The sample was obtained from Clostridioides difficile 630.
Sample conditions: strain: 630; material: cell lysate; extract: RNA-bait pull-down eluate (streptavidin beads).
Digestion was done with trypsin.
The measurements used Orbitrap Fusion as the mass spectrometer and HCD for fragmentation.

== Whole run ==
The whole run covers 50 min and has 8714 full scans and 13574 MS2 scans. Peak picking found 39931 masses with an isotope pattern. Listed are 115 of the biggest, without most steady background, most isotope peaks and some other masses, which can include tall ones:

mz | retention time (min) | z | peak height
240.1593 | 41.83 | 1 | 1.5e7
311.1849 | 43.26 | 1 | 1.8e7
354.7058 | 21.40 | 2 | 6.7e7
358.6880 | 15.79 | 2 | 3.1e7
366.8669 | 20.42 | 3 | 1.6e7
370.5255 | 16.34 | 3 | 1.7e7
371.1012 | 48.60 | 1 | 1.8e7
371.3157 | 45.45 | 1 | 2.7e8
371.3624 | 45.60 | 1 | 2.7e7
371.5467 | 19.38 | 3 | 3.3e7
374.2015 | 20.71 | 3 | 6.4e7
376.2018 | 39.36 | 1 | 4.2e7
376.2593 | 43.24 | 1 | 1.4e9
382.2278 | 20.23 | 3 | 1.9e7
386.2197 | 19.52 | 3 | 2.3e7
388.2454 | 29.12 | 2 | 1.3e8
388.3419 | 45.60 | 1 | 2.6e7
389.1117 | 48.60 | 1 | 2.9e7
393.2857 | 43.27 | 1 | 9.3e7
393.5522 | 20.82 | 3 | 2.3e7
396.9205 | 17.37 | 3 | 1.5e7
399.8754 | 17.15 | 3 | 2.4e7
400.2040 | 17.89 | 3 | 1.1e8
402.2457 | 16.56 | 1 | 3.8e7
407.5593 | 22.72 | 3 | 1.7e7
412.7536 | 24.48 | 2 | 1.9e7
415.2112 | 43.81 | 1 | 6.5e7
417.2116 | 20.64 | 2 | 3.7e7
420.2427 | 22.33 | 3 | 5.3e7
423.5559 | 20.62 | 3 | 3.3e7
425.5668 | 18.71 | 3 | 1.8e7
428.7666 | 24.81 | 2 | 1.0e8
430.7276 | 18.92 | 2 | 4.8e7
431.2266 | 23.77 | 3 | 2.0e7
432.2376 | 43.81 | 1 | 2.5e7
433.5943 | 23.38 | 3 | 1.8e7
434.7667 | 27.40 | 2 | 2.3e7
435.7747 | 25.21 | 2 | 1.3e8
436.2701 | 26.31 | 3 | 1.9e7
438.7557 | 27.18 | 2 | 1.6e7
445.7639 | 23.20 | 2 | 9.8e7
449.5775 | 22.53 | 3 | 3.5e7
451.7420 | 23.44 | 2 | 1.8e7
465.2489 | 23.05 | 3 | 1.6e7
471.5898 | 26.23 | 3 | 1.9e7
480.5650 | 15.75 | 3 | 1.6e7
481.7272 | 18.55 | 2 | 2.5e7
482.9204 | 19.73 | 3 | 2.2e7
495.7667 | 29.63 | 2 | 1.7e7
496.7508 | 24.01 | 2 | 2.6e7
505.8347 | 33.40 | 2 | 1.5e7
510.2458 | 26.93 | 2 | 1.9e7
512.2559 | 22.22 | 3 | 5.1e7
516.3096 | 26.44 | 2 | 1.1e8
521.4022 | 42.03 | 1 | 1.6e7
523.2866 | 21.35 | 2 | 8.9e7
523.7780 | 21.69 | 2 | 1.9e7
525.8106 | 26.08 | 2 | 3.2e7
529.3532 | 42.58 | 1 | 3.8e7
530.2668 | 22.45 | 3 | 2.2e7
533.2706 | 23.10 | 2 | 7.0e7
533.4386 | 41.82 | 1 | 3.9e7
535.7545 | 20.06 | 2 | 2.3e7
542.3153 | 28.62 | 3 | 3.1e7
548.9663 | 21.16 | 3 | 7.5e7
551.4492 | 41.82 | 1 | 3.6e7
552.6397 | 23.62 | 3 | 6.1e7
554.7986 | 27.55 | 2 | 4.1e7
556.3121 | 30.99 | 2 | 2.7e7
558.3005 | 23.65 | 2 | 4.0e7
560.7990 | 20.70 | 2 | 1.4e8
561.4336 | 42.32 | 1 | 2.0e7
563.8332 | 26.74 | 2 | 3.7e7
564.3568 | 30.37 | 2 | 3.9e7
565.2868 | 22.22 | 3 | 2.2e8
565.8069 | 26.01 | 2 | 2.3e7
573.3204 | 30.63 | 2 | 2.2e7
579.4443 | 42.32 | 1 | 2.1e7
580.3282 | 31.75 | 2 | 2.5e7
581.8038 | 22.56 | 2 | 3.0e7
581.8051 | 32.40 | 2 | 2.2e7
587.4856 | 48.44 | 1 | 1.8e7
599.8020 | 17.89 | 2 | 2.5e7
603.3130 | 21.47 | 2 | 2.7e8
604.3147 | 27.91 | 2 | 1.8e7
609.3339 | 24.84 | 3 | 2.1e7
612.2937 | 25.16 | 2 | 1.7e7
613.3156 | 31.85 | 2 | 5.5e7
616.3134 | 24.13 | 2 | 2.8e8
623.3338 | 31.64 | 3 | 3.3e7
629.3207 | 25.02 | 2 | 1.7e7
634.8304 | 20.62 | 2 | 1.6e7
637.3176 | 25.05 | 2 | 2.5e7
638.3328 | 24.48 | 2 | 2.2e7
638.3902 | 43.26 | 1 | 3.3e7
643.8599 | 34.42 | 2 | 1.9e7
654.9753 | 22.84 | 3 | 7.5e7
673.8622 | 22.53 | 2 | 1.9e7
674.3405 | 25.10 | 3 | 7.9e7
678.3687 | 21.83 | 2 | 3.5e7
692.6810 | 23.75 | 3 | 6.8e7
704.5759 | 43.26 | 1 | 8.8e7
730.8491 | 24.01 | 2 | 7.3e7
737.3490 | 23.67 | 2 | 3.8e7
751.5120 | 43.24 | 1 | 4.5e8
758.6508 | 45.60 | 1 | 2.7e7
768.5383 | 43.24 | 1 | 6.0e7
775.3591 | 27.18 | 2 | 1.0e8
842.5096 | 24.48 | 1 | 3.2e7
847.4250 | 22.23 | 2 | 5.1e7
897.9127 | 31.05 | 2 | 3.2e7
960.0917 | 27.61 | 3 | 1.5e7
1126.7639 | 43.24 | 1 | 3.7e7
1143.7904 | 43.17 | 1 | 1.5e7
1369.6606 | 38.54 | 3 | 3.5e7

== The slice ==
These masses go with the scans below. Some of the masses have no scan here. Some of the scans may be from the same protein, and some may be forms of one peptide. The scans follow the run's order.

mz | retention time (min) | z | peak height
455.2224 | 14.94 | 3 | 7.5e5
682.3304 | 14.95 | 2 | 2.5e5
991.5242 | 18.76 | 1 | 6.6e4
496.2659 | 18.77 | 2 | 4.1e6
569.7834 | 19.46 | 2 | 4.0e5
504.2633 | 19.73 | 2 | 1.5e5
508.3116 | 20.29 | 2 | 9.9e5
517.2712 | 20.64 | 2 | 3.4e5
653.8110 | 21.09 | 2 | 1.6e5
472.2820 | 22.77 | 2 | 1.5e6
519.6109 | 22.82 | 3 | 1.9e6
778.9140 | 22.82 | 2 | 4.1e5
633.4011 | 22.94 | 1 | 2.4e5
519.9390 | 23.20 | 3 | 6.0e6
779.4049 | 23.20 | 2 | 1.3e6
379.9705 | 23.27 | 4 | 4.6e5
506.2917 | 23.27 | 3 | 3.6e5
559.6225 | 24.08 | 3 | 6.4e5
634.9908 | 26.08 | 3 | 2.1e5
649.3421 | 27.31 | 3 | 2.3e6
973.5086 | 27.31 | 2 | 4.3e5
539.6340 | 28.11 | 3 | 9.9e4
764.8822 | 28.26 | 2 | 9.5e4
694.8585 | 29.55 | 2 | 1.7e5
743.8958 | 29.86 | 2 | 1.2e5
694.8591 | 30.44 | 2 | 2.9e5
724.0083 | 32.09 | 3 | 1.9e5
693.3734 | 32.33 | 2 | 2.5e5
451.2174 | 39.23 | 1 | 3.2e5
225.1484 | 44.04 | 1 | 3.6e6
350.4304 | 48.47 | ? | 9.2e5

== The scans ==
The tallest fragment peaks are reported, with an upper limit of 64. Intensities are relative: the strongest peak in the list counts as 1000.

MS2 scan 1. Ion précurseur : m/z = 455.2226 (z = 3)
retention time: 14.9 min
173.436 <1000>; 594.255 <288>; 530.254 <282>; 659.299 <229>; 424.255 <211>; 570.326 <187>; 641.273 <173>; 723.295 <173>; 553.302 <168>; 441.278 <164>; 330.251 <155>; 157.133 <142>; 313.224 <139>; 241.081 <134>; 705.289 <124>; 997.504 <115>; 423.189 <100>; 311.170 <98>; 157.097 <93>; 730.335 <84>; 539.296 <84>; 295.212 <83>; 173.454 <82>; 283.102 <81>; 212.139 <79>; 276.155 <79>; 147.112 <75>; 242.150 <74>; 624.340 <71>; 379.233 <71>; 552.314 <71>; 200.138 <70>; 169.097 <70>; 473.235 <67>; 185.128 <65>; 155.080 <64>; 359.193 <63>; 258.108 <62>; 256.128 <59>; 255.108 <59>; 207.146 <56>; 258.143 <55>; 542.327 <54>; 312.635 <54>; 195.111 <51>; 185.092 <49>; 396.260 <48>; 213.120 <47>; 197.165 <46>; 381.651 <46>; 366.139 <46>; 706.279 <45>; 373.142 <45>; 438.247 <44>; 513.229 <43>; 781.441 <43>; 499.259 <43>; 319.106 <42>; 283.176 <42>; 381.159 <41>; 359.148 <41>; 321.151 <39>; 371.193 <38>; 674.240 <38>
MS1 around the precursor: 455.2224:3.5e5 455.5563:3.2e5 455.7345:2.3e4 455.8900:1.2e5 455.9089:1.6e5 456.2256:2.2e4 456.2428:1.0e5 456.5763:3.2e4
First choice: KALQEAEGNM[+15.9949]EK
Conf.: 99%
Other candidates: none
Peak assignments: 147.112 y1, 276.155 y2, 423.189 y3, 594.255 y5, 723.295 y6, 200.138 b2, 313.224 b3, 441.278 b4, 570.326 b5, 258.143 y2-H2O, 359.193 y3-CH4SO, 473.235 y4-CH4SO, 530.254 y5-CH4SO, 659.299 y6-CH4SO, 705.289 y6-H2O, 706.279 y6-NH3, 730.335 y7-CH4SO, 295.212 b3-H2O, 424.255 b4-NH3, 212.139 b4-H2O^2+, 552.314 b5-H2O, 553.302 b5-NH3, 624.340 b6-NH3, 542.327 a5, 258.108 AEG internal, 319.106 GNM[+15.9949] internal, 371.193 LQE internal

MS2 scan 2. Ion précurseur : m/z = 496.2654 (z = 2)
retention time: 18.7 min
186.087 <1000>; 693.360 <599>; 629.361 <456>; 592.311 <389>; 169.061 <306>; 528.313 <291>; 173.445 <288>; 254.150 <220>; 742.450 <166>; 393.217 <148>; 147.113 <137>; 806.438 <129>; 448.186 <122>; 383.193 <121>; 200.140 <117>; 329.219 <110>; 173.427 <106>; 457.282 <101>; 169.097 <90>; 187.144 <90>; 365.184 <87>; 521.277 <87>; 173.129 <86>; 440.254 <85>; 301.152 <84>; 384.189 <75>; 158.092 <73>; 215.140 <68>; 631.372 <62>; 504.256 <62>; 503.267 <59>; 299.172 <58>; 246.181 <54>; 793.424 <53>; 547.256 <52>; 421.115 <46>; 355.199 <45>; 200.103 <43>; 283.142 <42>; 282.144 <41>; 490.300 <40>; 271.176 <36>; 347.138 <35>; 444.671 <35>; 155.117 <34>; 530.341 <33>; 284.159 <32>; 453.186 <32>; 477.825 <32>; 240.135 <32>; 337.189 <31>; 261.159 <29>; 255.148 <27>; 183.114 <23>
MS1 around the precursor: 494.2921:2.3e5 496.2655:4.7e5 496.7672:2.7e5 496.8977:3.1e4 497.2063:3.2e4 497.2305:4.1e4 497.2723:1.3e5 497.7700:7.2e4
First choice: ANITAQM[+15.9949]VK
Conf.: 99%
Other candidates: none
Peak assignments: 147.113 y1, 246.181 y2, 393.217 y3, 521.277 y4, 592.311 y5, 693.360 y6, 806.438 y7, 186.087 b2, 299.172 b3, 329.219 y3-CH4SO, 503.267 y4-H2O, 528.313 y5-CH4SO, 629.361 y6-CH4SO, 742.450 y7-CH4SO, 169.061 b2-NH3, 282.144 b3-NH3, 383.193 b4-NH3, 158.092 a2, 271.176 a3, 187.144 IT-CO internal, 200.103 AQ internal, 215.140 IT internal, 283.142 TAQ-H2O internal, 301.152 TAQ internal, 347.138 AQM[+15.9949] internal, 448.186 TAQM[+15.9949] internal

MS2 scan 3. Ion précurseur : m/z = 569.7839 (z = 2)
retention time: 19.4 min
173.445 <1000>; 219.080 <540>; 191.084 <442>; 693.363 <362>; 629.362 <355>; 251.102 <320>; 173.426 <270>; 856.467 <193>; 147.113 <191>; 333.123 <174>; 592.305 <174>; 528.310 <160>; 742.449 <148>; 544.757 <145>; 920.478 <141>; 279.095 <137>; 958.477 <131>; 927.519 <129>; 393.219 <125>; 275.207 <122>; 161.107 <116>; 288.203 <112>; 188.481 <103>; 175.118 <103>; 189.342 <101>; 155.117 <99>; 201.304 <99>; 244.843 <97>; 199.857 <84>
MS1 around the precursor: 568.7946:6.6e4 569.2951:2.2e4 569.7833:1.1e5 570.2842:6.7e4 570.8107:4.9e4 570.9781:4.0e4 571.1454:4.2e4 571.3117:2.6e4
Against scan 2, this peptide measures about 147.04 Da heavier. Recurring here: scan 2's y1, y3, y5 and y6. Shifted by that mass: that scan's b2 to 333.123 (b3 here).
First choice: M[+15.9949]ANITAQM[+15.9949]VK
Conf.: 99%
Other candidates: none
Peak assignments: 147.113 y1, 393.219 y3, 592.305 y5, 693.363 y6, 920.478 y8, 219.080 b2, 333.123 b3, 528.310 y5-CH4SO, 629.362 y6-CH4SO, 742.449 y7-CH4SO, 927.519 y9-CH4SO, 191.084 a2

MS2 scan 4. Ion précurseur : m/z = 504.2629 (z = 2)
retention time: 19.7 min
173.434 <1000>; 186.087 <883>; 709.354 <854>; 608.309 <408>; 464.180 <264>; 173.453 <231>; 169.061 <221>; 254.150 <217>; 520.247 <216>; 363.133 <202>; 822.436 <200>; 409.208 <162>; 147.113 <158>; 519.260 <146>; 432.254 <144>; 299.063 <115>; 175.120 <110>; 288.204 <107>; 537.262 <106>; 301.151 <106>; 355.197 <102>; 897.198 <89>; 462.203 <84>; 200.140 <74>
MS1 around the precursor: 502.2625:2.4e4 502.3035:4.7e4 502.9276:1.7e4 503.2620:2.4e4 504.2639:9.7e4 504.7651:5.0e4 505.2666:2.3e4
Compared with scan 2, this peptide measures about 16.00 Da heavier. The peaks in common include scan 2's b2 and y1. Shifted by that mass: that scan's y3 to 409.208, y5 to 608.309, y6 to 709.354, y7 to 822.436.
First choice: ANITAQM[+31.9898]VK
Conf.: 85%
Other candidates: none
Peak assignments: 147.113 y1, 409.208 y3, 608.309 y5, 709.354 y6, 822.436 y7, 186.087 b2, 519.260 y4-H2O, 520.247 y4-NH3, 169.061 b2-NH3, 301.151 TAQ internal, 363.133 AQM[+31.9898] internal, 462.203 AQM[+31.9898]V internal, 464.180 TAQM[+31.9898] internal

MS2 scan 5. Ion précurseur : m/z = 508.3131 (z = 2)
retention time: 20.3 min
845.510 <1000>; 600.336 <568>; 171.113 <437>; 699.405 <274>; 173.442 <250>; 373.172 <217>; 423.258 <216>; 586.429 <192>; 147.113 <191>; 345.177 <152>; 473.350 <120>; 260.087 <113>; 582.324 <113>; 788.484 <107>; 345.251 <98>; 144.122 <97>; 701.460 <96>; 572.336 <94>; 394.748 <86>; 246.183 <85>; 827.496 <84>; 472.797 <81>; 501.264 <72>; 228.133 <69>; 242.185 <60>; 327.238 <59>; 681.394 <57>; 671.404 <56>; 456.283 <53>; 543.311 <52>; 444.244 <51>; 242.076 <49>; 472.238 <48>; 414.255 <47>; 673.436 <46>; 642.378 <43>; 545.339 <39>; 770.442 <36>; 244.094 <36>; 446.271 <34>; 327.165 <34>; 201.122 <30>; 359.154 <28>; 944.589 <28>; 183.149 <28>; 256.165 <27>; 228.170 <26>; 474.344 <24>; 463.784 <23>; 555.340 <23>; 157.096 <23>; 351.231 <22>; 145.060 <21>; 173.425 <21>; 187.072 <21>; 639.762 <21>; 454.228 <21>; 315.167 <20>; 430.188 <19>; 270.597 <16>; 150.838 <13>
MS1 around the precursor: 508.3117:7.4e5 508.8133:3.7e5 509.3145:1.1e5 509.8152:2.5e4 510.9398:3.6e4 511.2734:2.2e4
First choice: AVGSDIKVVK
Conf.: 99%
Other candidates: none
Peak assignments: 147.113 y1, 246.183 y2, 345.251 y3, 473.350 y4, 586.429 y5, 701.460 y6, 351.231 y6^2+, 788.484 y7, 394.748 y7^2+, 845.510 y8, 423.258 y8^2+, 944.589 y9, 472.797 y9^2+, 171.113 b2, 228.133 b3, 315.167 b4, 430.188 b5, 770.442 b8, 228.170 y2-H2O, 327.238 y3-H2O, 827.496 y8-H2O, 414.255 y8-H2O^2+, 463.784 y9-H2O^2+, 145.060 GS internal, 157.096 VG internal, 242.076 GSD-H2O internal, 242.185 IK internal, 260.087 GSD internal, 359.154 VGSD internal, 373.172 GSDI internal, 444.244 SDIK internal, 456.283 DIKV internal
Probably co-isolated: DAGVKVIASR, 2+, precursor 508.30. Ions: 187.072 b2, 244.094 b3, 446.271 y4, 545.339 y5, 673.436 y6

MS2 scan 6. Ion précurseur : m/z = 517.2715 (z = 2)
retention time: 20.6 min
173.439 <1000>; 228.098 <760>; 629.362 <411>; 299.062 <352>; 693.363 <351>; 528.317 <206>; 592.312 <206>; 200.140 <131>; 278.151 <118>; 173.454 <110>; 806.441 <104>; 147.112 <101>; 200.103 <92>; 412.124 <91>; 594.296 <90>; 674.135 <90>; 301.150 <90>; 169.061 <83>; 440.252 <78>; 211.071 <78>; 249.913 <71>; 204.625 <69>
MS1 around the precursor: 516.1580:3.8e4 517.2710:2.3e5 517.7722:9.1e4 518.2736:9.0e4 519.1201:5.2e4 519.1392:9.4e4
Against scan 2, the neutral mass is about 42.01 Da heavier. The peaks in common include that scan's y1, y5, y6 and y7. Moved by the same mass: scan 2's b2 to 228.098.
First choice: [+42.0106]-ANITAQM[+15.9949]VK
Conf.: 99%
Other candidates: none
Peak assignments: 147.112 y1, 592.312 y5, 693.363 y6, 806.441 y7, 228.098 b2, 528.317 y5-CH4SO, 629.362 y6-CH4SO, 211.071 b2-NH3, 200.103 a2, 301.150 TAQ internal

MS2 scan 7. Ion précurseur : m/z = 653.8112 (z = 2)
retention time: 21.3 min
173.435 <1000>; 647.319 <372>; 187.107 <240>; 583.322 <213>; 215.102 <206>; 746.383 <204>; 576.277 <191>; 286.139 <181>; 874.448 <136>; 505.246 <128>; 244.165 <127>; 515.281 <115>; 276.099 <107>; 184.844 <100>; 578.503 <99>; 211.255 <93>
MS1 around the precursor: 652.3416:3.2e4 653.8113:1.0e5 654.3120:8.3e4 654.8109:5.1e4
First choice: DVAM[+15.9949]QVAAM[+15.9949]NPK
Conf.: 99%
Other candidates: none
Peak assignments: 244.165 y2, 505.246 y4, 576.277 y5, 647.319 y6, 746.383 y7, 874.448 y8, 215.102 b2, 286.139 b3, 583.322 y6-CH4SO, 187.107 a2, 276.099 M[+15.9949]Q internal

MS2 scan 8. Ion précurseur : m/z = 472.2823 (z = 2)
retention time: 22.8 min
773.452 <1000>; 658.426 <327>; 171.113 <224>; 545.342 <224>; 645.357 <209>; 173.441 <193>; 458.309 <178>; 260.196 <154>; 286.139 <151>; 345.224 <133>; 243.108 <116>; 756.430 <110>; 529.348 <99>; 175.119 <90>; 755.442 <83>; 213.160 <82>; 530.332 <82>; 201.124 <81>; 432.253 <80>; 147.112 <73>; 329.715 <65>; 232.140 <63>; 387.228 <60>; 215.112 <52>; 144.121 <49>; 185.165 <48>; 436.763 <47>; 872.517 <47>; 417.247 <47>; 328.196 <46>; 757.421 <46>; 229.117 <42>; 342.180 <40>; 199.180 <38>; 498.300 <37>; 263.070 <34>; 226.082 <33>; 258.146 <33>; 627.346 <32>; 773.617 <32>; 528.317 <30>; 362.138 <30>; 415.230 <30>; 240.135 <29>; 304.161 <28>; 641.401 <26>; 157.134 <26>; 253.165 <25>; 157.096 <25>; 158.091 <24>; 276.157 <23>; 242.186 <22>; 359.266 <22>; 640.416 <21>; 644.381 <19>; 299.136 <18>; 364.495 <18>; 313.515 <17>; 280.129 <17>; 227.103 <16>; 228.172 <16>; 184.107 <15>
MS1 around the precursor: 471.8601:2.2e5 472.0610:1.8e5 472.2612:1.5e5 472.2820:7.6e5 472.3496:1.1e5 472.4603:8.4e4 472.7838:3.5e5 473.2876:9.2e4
First choice: AVDLLREK
Conf.: 99%
Other candidates: none
Peak assignments: 147.112 y1, 276.157 y2, 432.253 y3, 545.342 y4, 658.426 y5, 329.715 y5^2+, 773.452 y6, 387.228 y6^2+, 872.517 y7, 436.763 y7^2+, 171.113 b2, 286.139 b3, 415.230 y3-NH3, 528.317 y4-NH3, 640.416 y5-H2O, 641.401 y5-NH3, 755.442 y6-H2O, 756.430 y6-NH3, 258.146 a3, 201.124 DL-CO internal, 229.117 DL internal, 498.300 DLLR internal

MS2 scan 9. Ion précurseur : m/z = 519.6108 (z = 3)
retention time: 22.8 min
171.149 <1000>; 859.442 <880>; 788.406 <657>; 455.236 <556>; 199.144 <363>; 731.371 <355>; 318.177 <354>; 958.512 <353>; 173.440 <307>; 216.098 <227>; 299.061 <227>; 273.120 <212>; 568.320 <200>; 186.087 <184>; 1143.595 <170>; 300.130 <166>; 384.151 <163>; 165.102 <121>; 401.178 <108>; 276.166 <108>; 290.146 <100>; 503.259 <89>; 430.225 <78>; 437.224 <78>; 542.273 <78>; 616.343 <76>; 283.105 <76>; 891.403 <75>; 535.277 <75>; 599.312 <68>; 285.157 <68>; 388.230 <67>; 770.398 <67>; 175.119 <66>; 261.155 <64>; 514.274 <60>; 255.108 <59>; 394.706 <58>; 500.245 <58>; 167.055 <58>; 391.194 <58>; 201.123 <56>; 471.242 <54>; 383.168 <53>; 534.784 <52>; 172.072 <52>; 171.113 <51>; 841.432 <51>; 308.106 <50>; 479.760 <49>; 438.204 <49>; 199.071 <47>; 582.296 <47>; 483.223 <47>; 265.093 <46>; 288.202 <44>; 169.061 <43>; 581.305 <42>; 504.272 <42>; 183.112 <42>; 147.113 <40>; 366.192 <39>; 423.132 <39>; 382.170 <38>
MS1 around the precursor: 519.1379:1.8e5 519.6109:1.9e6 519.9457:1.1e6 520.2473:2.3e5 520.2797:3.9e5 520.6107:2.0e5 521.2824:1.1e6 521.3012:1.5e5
First choice: VVTNGQVAGYIHGGGK
Conf.: 99%
Other candidates: none
Peak assignments: 147.113 y1, 261.155 y3, 318.177 y4, 455.236 y5, 568.320 y6, 366.192 y7^2+, 788.406 y8, 394.706 y8^2+, 859.442 y9, 430.225 y9^2+, 958.512 y10, 479.760 y10^2+, 1143.595 y12, 199.144 b2, 599.312 b6, 471.242 y10-NH3^2+, 535.277 y11-NH3^2+, 581.305 b6-H2O, 171.149 a2, 171.113 VA internal, 172.072 NG internal, 183.112 VT-H2O internal, 186.087 GQ internal, 201.123 VT internal, 216.098 TN internal, 255.108 TNG-H2O internal, 273.120 TNG internal, 285.157 GQV internal, 300.130 NGQ internal, 401.178 TNGQ internal

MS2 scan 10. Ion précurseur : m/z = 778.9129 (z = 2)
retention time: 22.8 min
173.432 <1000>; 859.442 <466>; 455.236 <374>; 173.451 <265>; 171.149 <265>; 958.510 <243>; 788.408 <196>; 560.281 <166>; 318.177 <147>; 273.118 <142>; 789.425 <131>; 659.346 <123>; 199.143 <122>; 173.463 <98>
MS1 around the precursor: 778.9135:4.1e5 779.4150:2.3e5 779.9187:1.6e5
Same neutral mass as scan 9, at another charge and at about the same time. The peaks in common include that scan's b2, y4, y5, y8, y9 and y10.
First choice: VVTNGQVAGYIHGGGK
Conf.: 90%
Other candidates: none
Peak assignments: 318.177 y4, 455.236 y5, 788.408 y8, 859.442 y9, 958.510 y10, 199.143 b2, 171.149 a2, 273.118 TNG internal

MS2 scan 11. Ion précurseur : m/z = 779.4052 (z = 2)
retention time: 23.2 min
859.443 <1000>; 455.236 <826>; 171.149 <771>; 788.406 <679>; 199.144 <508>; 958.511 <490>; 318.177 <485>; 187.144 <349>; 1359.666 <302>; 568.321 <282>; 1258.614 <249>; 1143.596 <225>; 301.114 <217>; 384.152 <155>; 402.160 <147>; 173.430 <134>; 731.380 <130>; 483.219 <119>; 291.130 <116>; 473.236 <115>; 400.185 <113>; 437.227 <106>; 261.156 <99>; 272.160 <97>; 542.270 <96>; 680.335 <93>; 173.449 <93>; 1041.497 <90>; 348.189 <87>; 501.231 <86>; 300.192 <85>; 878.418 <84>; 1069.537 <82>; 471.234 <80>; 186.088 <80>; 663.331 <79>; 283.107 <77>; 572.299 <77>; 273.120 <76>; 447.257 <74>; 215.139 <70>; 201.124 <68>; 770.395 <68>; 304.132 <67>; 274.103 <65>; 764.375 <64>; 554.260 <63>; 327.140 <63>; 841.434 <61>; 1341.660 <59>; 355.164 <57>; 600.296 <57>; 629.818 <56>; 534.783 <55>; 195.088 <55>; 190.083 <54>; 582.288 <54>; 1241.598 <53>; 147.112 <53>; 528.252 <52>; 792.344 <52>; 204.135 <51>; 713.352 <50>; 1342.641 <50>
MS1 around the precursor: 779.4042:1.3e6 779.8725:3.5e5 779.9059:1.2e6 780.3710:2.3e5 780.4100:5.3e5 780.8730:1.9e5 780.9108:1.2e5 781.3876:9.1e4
Relative to scan 10, the neutral mass is about 0.98 Da heavier. The peaks in common include that scan's b2, y4, y5, y8, y9 and y10.
First choice: VVTN[+0.9840]GQVAGYIHGGGK
Conf.: 99%
Other candidates: none
Peak assignments: 147.112 y1, 204.135 y2, 261.156 y3, 318.177 y4, 455.236 y5, 568.321 y6, 731.380 y7, 788.406 y8, 859.443 y9, 958.511 y10, 1143.596 y12, 572.299 y12^2+, 1258.614 y13, 629.818 y13^2+, 1359.666 y14, 680.335 y14^2+, 199.144 b2, 300.192 b3, 600.296 b6, 1069.537 y11-NH3, 1241.598 y13-NH3, 1341.660 y14-H2O, 1342.641 y14-NH3, 582.288 b6-H2O, 171.149 a2, 186.088 GQ internal, 195.088 HG internal, 201.124 VT internal, 274.103 TN[+0.9840]G internal, 301.114 N[+0.9840]GQ internal, 400.185 N[+0.9840]GQV internal, 402.160 TN[+0.9840]GQ internal, 471.234 GYIH internal

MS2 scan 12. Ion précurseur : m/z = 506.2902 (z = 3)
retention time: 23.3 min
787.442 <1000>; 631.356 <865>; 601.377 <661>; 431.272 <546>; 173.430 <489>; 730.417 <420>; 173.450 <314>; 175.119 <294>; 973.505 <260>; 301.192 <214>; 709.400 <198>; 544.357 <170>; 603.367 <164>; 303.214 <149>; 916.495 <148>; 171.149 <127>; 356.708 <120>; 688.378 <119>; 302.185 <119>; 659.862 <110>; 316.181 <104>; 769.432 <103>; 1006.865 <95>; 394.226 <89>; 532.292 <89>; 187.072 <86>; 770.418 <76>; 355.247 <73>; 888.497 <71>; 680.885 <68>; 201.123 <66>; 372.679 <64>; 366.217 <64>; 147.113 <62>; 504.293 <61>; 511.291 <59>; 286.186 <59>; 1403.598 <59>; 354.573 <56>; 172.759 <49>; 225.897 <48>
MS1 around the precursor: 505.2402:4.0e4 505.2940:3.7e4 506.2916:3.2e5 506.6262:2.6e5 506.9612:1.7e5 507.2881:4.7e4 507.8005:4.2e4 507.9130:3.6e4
First choice: VVRFEVGEGIQKR
Conf.: 99%
Other candidates: none
Peak assignments: 175.119 y1, 303.214 y2, 431.272 y3, 544.357 y4, 601.377 y5, 301.192 y5^2+, 659.862 y11^2+, 709.400 y12^2+, 355.247 b3, 631.356 b5, 316.181 b5^2+, 730.417 b6, 787.442 b7, 394.226 b7^2+, 916.495 b8, 973.505 b9, 286.186 y2-NH3, 356.708 b6-H2O^2+, 769.432 b7-H2O, 770.418 b7-NH3, 171.149 a2, 888.497 a8, 187.072 GE internal

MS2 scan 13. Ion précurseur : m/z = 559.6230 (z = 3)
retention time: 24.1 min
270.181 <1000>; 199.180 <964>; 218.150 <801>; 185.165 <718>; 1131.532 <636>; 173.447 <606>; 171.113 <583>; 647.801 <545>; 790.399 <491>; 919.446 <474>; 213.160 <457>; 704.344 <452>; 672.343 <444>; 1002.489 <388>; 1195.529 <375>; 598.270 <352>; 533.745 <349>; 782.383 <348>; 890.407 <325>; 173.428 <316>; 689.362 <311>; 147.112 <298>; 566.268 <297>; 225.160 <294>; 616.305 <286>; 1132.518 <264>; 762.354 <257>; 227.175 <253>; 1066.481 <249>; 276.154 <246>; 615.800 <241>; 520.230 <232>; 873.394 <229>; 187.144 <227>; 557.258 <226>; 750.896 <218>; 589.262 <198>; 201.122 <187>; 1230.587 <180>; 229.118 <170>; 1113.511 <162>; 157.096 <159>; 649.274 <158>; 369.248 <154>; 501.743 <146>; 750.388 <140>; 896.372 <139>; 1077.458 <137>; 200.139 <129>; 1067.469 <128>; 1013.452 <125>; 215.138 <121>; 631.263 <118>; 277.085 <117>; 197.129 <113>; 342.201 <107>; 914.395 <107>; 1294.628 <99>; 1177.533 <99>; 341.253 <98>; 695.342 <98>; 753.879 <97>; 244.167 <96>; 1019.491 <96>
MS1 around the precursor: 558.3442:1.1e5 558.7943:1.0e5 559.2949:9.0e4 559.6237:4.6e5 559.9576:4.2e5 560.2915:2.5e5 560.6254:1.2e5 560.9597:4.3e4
First choice: IGVLVEM[+15.9949]ETEARDAK
Conf.: 99%
Other candidates: none
Peak assignments: 147.112 y1, 218.150 y2, 689.362 y6, 790.399 y7, 919.446 y8, 1066.481 y9, 533.745 y9^2+, 1195.529 y10, 598.270 y10^2+, 647.801 y11^2+, 704.344 y12^2+, 753.879 y13^2+, 782.383 y14^2+, 171.113 b2, 270.181 b3, 200.139 y2-H2O, 201.122 y2-NH3, 1002.489 y9-CH4SO, 501.743 y9-CH4SO^2+, 1131.532 y10-CH4SO, 1177.533 y10-H2O, 566.268 y10-CH4SO^2+, 589.262 y10-H2O^2+, 615.800 y11-CH4SO^2+, 672.343 y12-CH4SO^2+, 695.342 y12-H2O^2+, 750.388 y14-CH4SO^2+, 157.096 GV internal, 185.165 VL-CO internal, 213.160 VL internal, 229.118 VE internal, 277.085 EM[+15.9949] internal, 342.201 LVE internal, 369.248 GVLV internal, 616.305 y11-CH4SO^2+ isotope, 750.896 y14-CH4SO^2+ isotope

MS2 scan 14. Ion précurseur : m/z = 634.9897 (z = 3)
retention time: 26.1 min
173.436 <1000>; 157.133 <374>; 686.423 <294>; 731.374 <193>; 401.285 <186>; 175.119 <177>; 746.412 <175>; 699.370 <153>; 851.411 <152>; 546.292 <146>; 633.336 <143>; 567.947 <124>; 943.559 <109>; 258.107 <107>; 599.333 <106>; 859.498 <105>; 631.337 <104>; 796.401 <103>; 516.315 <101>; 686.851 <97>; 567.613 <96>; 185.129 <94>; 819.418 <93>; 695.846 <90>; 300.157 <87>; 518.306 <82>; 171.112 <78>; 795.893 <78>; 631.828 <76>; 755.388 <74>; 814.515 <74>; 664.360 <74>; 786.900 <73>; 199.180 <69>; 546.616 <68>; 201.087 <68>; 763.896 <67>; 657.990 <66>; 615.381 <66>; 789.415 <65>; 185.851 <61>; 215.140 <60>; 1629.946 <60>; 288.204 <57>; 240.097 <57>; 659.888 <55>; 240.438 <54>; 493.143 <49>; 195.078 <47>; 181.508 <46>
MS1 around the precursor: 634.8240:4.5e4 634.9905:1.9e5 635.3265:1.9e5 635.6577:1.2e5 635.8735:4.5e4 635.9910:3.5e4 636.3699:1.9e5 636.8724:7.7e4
First choice: ALQEAEGNM[+15.9949]EKAVDLLR
Conf.: 99%
Other candidates: none
Peak assignments: 175.119 y1, 288.204 y2, 401.285 y3, 516.315 y4, 615.381 y5, 686.423 y6, 814.515 y7, 943.559 y8, 631.337 y11^2+, 695.846 y12^2+, 731.374 y13^2+, 795.893 y14^2+, 185.129 b2, 599.333 y11-CH4SO^2+, 686.851 y12-H2O^2+, 699.370 y13-CH4SO^2+, 763.896 y14-CH4SO^2+, 851.411 y15-NH3^2+, 157.133 a2, 240.097 AEG-H2O internal, 258.107 AEG internal, 796.401 y14^2+ isotope

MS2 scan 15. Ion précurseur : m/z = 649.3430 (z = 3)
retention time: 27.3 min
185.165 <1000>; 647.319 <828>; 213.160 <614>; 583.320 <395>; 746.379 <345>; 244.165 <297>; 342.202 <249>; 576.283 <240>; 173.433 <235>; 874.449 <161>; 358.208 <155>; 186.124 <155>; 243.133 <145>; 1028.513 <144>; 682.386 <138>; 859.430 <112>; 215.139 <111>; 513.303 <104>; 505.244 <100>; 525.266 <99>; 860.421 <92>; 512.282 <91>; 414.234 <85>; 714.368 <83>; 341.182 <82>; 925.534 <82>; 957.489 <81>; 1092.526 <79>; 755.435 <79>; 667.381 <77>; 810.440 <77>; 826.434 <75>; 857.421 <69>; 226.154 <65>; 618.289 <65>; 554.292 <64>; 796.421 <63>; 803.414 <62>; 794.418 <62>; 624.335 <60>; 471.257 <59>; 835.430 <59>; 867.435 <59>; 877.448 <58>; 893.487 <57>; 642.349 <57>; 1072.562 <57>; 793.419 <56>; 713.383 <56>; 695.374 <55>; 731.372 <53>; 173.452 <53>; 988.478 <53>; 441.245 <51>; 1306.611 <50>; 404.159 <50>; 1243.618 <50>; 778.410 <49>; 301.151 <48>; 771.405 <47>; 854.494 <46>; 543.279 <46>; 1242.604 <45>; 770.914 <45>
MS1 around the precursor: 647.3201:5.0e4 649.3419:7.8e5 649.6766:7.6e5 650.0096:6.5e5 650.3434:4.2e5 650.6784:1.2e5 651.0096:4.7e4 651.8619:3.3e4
Against scan 7, the neutral mass is about 639.40 Da heavier. Recurring here: scan 7's y2, y4, y5, y6, y7 and y8. Moved by the same mass: that scan's b2 to 854.494 (b8 here), b3 to 925.534 (b9 here).
First choice: VLELGKDVAM[+15.9949]QVAAM[+15.9949]NPK
Conf.: 99%
Other candidates: none
Peak assignments: 244.165 y2, 358.208 y3, 505.244 y4, 576.283 y5, 647.319 y6, 746.379 y7, 874.449 y8, 1092.526 y10, 1306.611 y12, 867.435 y16^2+, 213.160 b2, 342.202 b3, 755.435 b7, 854.494 b8, 925.534 b9, 1072.562 b10, 226.154 y2-H2O, 341.182 y3-NH3, 441.245 y4-CH4SO, 512.282 y5-CH4SO, 583.320 y6-CH4SO, 682.386 y7-CH4SO, 857.421 y8-NH3, 1028.513 y10-CH4SO, 835.430 y16-CH4SO^2+, 185.165 a2, 186.124 GK internal, 215.139 LE-CO internal, 243.133 LE internal, 301.151 GKD internal, 404.159 AAM[+15.9949]N internal, 414.234 LGKD internal

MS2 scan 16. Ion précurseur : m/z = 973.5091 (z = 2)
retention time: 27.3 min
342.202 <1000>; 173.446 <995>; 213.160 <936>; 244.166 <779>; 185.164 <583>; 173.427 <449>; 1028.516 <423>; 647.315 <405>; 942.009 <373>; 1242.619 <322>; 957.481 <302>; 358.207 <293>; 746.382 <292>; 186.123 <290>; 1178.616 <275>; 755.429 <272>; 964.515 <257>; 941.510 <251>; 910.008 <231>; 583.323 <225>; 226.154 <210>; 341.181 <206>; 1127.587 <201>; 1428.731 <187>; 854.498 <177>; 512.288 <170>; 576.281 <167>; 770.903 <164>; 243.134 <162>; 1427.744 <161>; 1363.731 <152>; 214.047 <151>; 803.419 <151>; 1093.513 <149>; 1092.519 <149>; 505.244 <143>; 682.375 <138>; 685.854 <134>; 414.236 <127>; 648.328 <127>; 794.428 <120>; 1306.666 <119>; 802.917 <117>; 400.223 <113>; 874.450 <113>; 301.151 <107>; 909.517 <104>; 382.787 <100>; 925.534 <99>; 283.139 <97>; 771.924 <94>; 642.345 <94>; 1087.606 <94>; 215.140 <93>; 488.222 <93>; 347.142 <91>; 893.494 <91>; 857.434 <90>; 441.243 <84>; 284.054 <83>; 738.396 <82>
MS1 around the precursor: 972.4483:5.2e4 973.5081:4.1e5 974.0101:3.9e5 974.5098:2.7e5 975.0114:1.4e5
The same neutral mass as scan 15, at another charge and at about the same time. Recurring here: that scan's y2, y3, y4, y5, y6, y7, y8 and y10.
First choice: VLELGKDVAM[+15.9949]QVAAM[+15.9949]NPK
Conf.: 99%
Other candidates: none
Peak assignments: 244.166 y2, 358.207 y3, 505.244 y4, 576.281 y5, 647.315 y6, 746.382 y7, 874.450 y8, 1092.519 y10, 802.917 y15^2+, 213.160 b2, 342.202 b3, 755.429 b7, 854.498 b8, 925.534 b9, 226.154 y2-H2O, 341.181 y3-NH3, 441.243 y4-CH4SO, 488.222 y4-NH3, 583.323 y6-CH4SO, 957.481 y9-CH4SO, 1028.516 y10-CH4SO, 1127.587 y11-CH4SO, 1242.619 y12-CH4SO, 738.396 b7-NH3, 185.164 a2, 941.510 precursor-CH4SO^2+, 186.123 GK internal, 215.140 LE-CO internal, 243.134 LE internal, 301.151 GKD internal, 414.236 LGKD internal, 803.419 y15^2+ isotope, 942.009 precursor-CH4SO^2+ isotope, 1093.513 y10 isotope

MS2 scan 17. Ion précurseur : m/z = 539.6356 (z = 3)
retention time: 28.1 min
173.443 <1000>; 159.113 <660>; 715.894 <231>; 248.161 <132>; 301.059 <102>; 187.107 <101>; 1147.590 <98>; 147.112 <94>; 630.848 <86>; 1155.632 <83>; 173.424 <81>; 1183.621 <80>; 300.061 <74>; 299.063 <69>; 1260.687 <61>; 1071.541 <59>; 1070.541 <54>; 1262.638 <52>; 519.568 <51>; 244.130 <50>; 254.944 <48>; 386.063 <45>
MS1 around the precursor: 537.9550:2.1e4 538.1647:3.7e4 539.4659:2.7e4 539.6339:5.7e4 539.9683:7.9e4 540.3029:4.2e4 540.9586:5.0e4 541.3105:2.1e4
First choice: SVGIIDIDRETGITK
Conf.: 90%
Other candidates: none
Peak assignments: 147.112 y1, 248.161 y2, 1147.590 y10, 1260.687 y11, 630.848 y11^2+, 715.894 y13^2+, 187.107 b2, 244.130 b3, 159.113 a2

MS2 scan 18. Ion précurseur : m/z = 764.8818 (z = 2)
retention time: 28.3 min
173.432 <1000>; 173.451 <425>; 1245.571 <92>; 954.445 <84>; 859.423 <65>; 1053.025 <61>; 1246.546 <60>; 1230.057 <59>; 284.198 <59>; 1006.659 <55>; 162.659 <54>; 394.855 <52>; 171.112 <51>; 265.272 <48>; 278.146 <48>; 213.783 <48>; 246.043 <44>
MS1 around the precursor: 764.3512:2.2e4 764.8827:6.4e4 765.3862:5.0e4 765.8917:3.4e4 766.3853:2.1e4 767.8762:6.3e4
First choice: GLIYQDEEGTYLK
Conf.: 75%
Other candidates: none
Peak assignments: 954.445 y8, 1245.571 y10, 171.112 b2, 284.198 b3

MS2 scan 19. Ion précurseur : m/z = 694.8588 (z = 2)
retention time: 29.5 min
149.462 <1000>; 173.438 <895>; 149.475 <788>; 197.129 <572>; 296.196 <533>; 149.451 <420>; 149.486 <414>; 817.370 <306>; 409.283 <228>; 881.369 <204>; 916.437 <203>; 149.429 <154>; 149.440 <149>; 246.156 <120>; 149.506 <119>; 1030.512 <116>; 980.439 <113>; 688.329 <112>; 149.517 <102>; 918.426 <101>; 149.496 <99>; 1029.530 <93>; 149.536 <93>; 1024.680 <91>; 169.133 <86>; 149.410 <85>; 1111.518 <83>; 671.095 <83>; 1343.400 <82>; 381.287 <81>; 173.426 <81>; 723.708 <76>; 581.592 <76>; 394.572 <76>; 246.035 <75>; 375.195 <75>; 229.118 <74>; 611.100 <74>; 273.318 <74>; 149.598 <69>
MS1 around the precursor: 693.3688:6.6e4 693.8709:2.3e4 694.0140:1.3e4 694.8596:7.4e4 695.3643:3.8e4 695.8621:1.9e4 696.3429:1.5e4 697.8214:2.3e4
First choice: [+26.0157]-IGVLVEM[+15.9949]ETEAR
Conf.: 85%
Other candidates: none
Peak assignments: 246.156 y2, 375.195 y3, 881.369 y7, 980.439 y8, 197.129 b2, 296.196 b3, 409.283 b4, 688.329 y6-CH4SO, 817.370 y7-CH4SO, 916.437 y8-CH4SO, 169.133 a2, 381.287 a4

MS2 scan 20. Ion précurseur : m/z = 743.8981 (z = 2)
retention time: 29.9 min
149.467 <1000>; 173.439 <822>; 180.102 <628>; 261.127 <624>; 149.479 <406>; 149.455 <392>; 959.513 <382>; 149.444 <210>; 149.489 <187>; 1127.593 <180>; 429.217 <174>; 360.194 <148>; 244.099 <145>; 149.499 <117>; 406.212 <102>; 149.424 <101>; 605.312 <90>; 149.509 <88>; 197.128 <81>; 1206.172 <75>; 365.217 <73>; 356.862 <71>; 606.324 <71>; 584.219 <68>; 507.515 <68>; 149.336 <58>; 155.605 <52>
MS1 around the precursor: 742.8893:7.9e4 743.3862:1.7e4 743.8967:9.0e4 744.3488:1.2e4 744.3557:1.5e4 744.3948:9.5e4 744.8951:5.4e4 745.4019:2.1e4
First choice: not identified

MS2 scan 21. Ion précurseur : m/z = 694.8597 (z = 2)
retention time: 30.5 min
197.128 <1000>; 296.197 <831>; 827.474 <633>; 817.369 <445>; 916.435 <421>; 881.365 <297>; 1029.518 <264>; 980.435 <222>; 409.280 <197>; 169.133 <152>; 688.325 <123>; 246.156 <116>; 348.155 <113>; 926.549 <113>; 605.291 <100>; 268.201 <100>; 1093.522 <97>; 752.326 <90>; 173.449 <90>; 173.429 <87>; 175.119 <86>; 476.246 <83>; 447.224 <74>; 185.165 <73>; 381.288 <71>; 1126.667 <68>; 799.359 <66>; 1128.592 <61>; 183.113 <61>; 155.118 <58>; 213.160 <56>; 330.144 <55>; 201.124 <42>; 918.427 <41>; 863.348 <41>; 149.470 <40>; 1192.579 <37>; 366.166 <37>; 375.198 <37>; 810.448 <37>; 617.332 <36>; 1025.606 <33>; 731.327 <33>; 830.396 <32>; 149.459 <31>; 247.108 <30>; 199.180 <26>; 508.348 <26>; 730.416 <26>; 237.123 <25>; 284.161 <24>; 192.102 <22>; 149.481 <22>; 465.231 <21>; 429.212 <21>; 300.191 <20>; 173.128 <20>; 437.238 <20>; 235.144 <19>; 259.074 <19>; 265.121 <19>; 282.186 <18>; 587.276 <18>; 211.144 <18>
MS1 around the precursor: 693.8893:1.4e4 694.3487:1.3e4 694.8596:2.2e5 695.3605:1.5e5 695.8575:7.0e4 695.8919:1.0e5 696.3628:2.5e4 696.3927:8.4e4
The same precursor as scan 19. Shared peaks include scan 19's b2, b3, b4, y2, y3, y7 and y8.
First choice: [+26.0157]-IGVLVEM[+15.9949]ETEAR
Conf.: 90%
Other candidates: none
Peak assignments: 175.119 y1, 246.156 y2, 375.198 y3, 476.246 y4, 605.291 y5, 752.326 y6, 881.365 y7, 980.435 y8, 1093.522 y9, 1192.579 y10, 197.128 b2, 296.197 b3, 409.280 b4, 508.348 b5, 587.276 y5-H2O, 688.325 y6-CH4SO, 817.369 y7-CH4SO, 863.348 y7-H2O, 916.435 y8-CH4SO, 1029.518 y9-CH4SO, 1128.592 y10-CH4SO, 169.133 a2, 268.201 a3, 381.288 a4, 185.165 VL-CO internal, 213.160 VL internal

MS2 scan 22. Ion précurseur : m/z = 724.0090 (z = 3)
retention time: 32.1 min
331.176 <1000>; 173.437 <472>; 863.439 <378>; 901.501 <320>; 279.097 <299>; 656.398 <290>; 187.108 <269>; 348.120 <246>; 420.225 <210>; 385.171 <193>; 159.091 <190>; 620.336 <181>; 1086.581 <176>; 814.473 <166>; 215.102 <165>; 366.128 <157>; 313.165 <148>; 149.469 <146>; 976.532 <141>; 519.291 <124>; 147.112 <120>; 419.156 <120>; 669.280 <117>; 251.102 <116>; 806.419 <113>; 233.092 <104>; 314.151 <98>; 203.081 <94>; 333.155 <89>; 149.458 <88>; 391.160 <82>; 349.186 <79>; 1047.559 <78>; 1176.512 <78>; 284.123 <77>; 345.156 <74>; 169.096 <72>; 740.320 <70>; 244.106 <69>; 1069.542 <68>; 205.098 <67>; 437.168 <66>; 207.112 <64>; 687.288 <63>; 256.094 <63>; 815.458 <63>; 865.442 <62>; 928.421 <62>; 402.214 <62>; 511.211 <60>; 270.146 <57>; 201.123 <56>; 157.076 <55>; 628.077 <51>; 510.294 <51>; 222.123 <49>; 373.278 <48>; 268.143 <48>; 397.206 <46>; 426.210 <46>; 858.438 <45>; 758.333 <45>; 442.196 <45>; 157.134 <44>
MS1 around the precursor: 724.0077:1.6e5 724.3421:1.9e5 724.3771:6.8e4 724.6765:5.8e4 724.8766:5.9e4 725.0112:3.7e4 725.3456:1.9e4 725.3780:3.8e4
First choice: not identified

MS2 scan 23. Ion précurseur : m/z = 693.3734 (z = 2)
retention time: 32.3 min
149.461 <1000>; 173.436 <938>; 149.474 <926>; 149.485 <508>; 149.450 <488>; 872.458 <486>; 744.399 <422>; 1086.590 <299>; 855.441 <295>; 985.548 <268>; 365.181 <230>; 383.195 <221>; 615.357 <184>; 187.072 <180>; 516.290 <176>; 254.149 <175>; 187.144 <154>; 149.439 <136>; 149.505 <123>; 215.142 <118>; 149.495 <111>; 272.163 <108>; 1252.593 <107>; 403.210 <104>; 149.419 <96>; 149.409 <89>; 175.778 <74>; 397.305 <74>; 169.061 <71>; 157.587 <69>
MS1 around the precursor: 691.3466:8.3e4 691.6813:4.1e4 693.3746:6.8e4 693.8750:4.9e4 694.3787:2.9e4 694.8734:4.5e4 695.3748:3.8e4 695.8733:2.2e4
First choice: EGITLQEVLNNR
Conf.: 99%
Other candidates: none
Peak assignments: 403.210 y3, 516.290 y4, 615.357 y5, 744.399 y6, 872.458 y7, 985.548 y8, 1086.590 y9, 187.072 b2, 855.441 y7-NH3, 169.061 b2-H2O, 383.195 b4-H2O, 272.163 a3

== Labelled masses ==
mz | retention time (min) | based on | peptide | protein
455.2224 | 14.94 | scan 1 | KALQEAEGNM[+15.9949]EK | tsf
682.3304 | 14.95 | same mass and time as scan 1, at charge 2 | KALQEAEGNM[+15.9949]EK | tsf
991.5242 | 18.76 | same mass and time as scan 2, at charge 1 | ANITAQM[+15.9949]VK | tsf
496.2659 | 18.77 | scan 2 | ANITAQM[+15.9949]VK | tsf
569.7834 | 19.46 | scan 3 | M[+15.9949]ANITAQM[+15.9949]VK | tsf
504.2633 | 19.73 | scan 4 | ANITAQM[+31.9898]VK | tsf
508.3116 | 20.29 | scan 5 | AVGSDIKVVK | tsf
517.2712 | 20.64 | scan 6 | [+42.0106]-ANITAQM[+15.9949]VK | tsf
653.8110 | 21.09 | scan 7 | DVAM[+15.9949]QVAAM[+15.9949]NPK | tsf
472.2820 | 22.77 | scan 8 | AVDLLREK | tsf
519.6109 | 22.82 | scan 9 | VVTNGQVAGYIHGGGK | tsf
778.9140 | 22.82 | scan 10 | VVTNGQVAGYIHGGGK | tsf
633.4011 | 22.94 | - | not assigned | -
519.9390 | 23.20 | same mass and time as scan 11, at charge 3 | VVTN[+0.9840]GQVAGYIHGGGK | tsf
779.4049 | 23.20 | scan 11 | VVTN[+0.9840]GQVAGYIHGGGK | tsf
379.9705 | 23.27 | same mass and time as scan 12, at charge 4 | VVRFEVGEGIQKR | tsf
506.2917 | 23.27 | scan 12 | VVRFEVGEGIQKR | tsf
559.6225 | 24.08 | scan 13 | IGVLVEM[+15.9949]ETEARDAK | tsf
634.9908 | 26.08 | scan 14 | ALQEAEGNM[+15.9949]EKAVDLLR | tsf
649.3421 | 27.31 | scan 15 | VLELGKDVAM[+15.9949]QVAAM[+15.9949]NPK | tsf
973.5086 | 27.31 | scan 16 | VLELGKDVAM[+15.9949]QVAAM[+15.9949]NPK | tsf
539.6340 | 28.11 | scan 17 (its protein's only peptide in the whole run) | SVGIIDIDRETGITK | sucD (rests on one peptide)
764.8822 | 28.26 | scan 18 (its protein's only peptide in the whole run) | GLIYQDEEGTYLK (uncertain) | S1 rna binding domain protein (Q18AK5), if the peptide is right (rests on one peptide)
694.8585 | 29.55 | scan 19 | [+26.0157]-IGVLVEM[+15.9949]ETEAR | tsf
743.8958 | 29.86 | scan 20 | not assigned | -
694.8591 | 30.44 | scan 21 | [+26.0157]-IGVLVEM[+15.9949]ETEAR | tsf
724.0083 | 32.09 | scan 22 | not assigned | -
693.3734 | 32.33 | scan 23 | EGITLQEVLNNR | tsf
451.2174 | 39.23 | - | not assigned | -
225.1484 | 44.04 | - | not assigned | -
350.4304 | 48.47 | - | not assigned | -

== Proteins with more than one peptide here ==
- Scans 1, 2, 3, 4, 5, 6, 7, 8, 9, 10, 11, 12, 13, 14, 15, 16, 19, 21 and 23: 13 peptides of Elongation factor Ts (tsf, Q185S9). These scans cover residues 1-10, 25-44, 120-131, 147-195 and 268-290 of its 303 residues.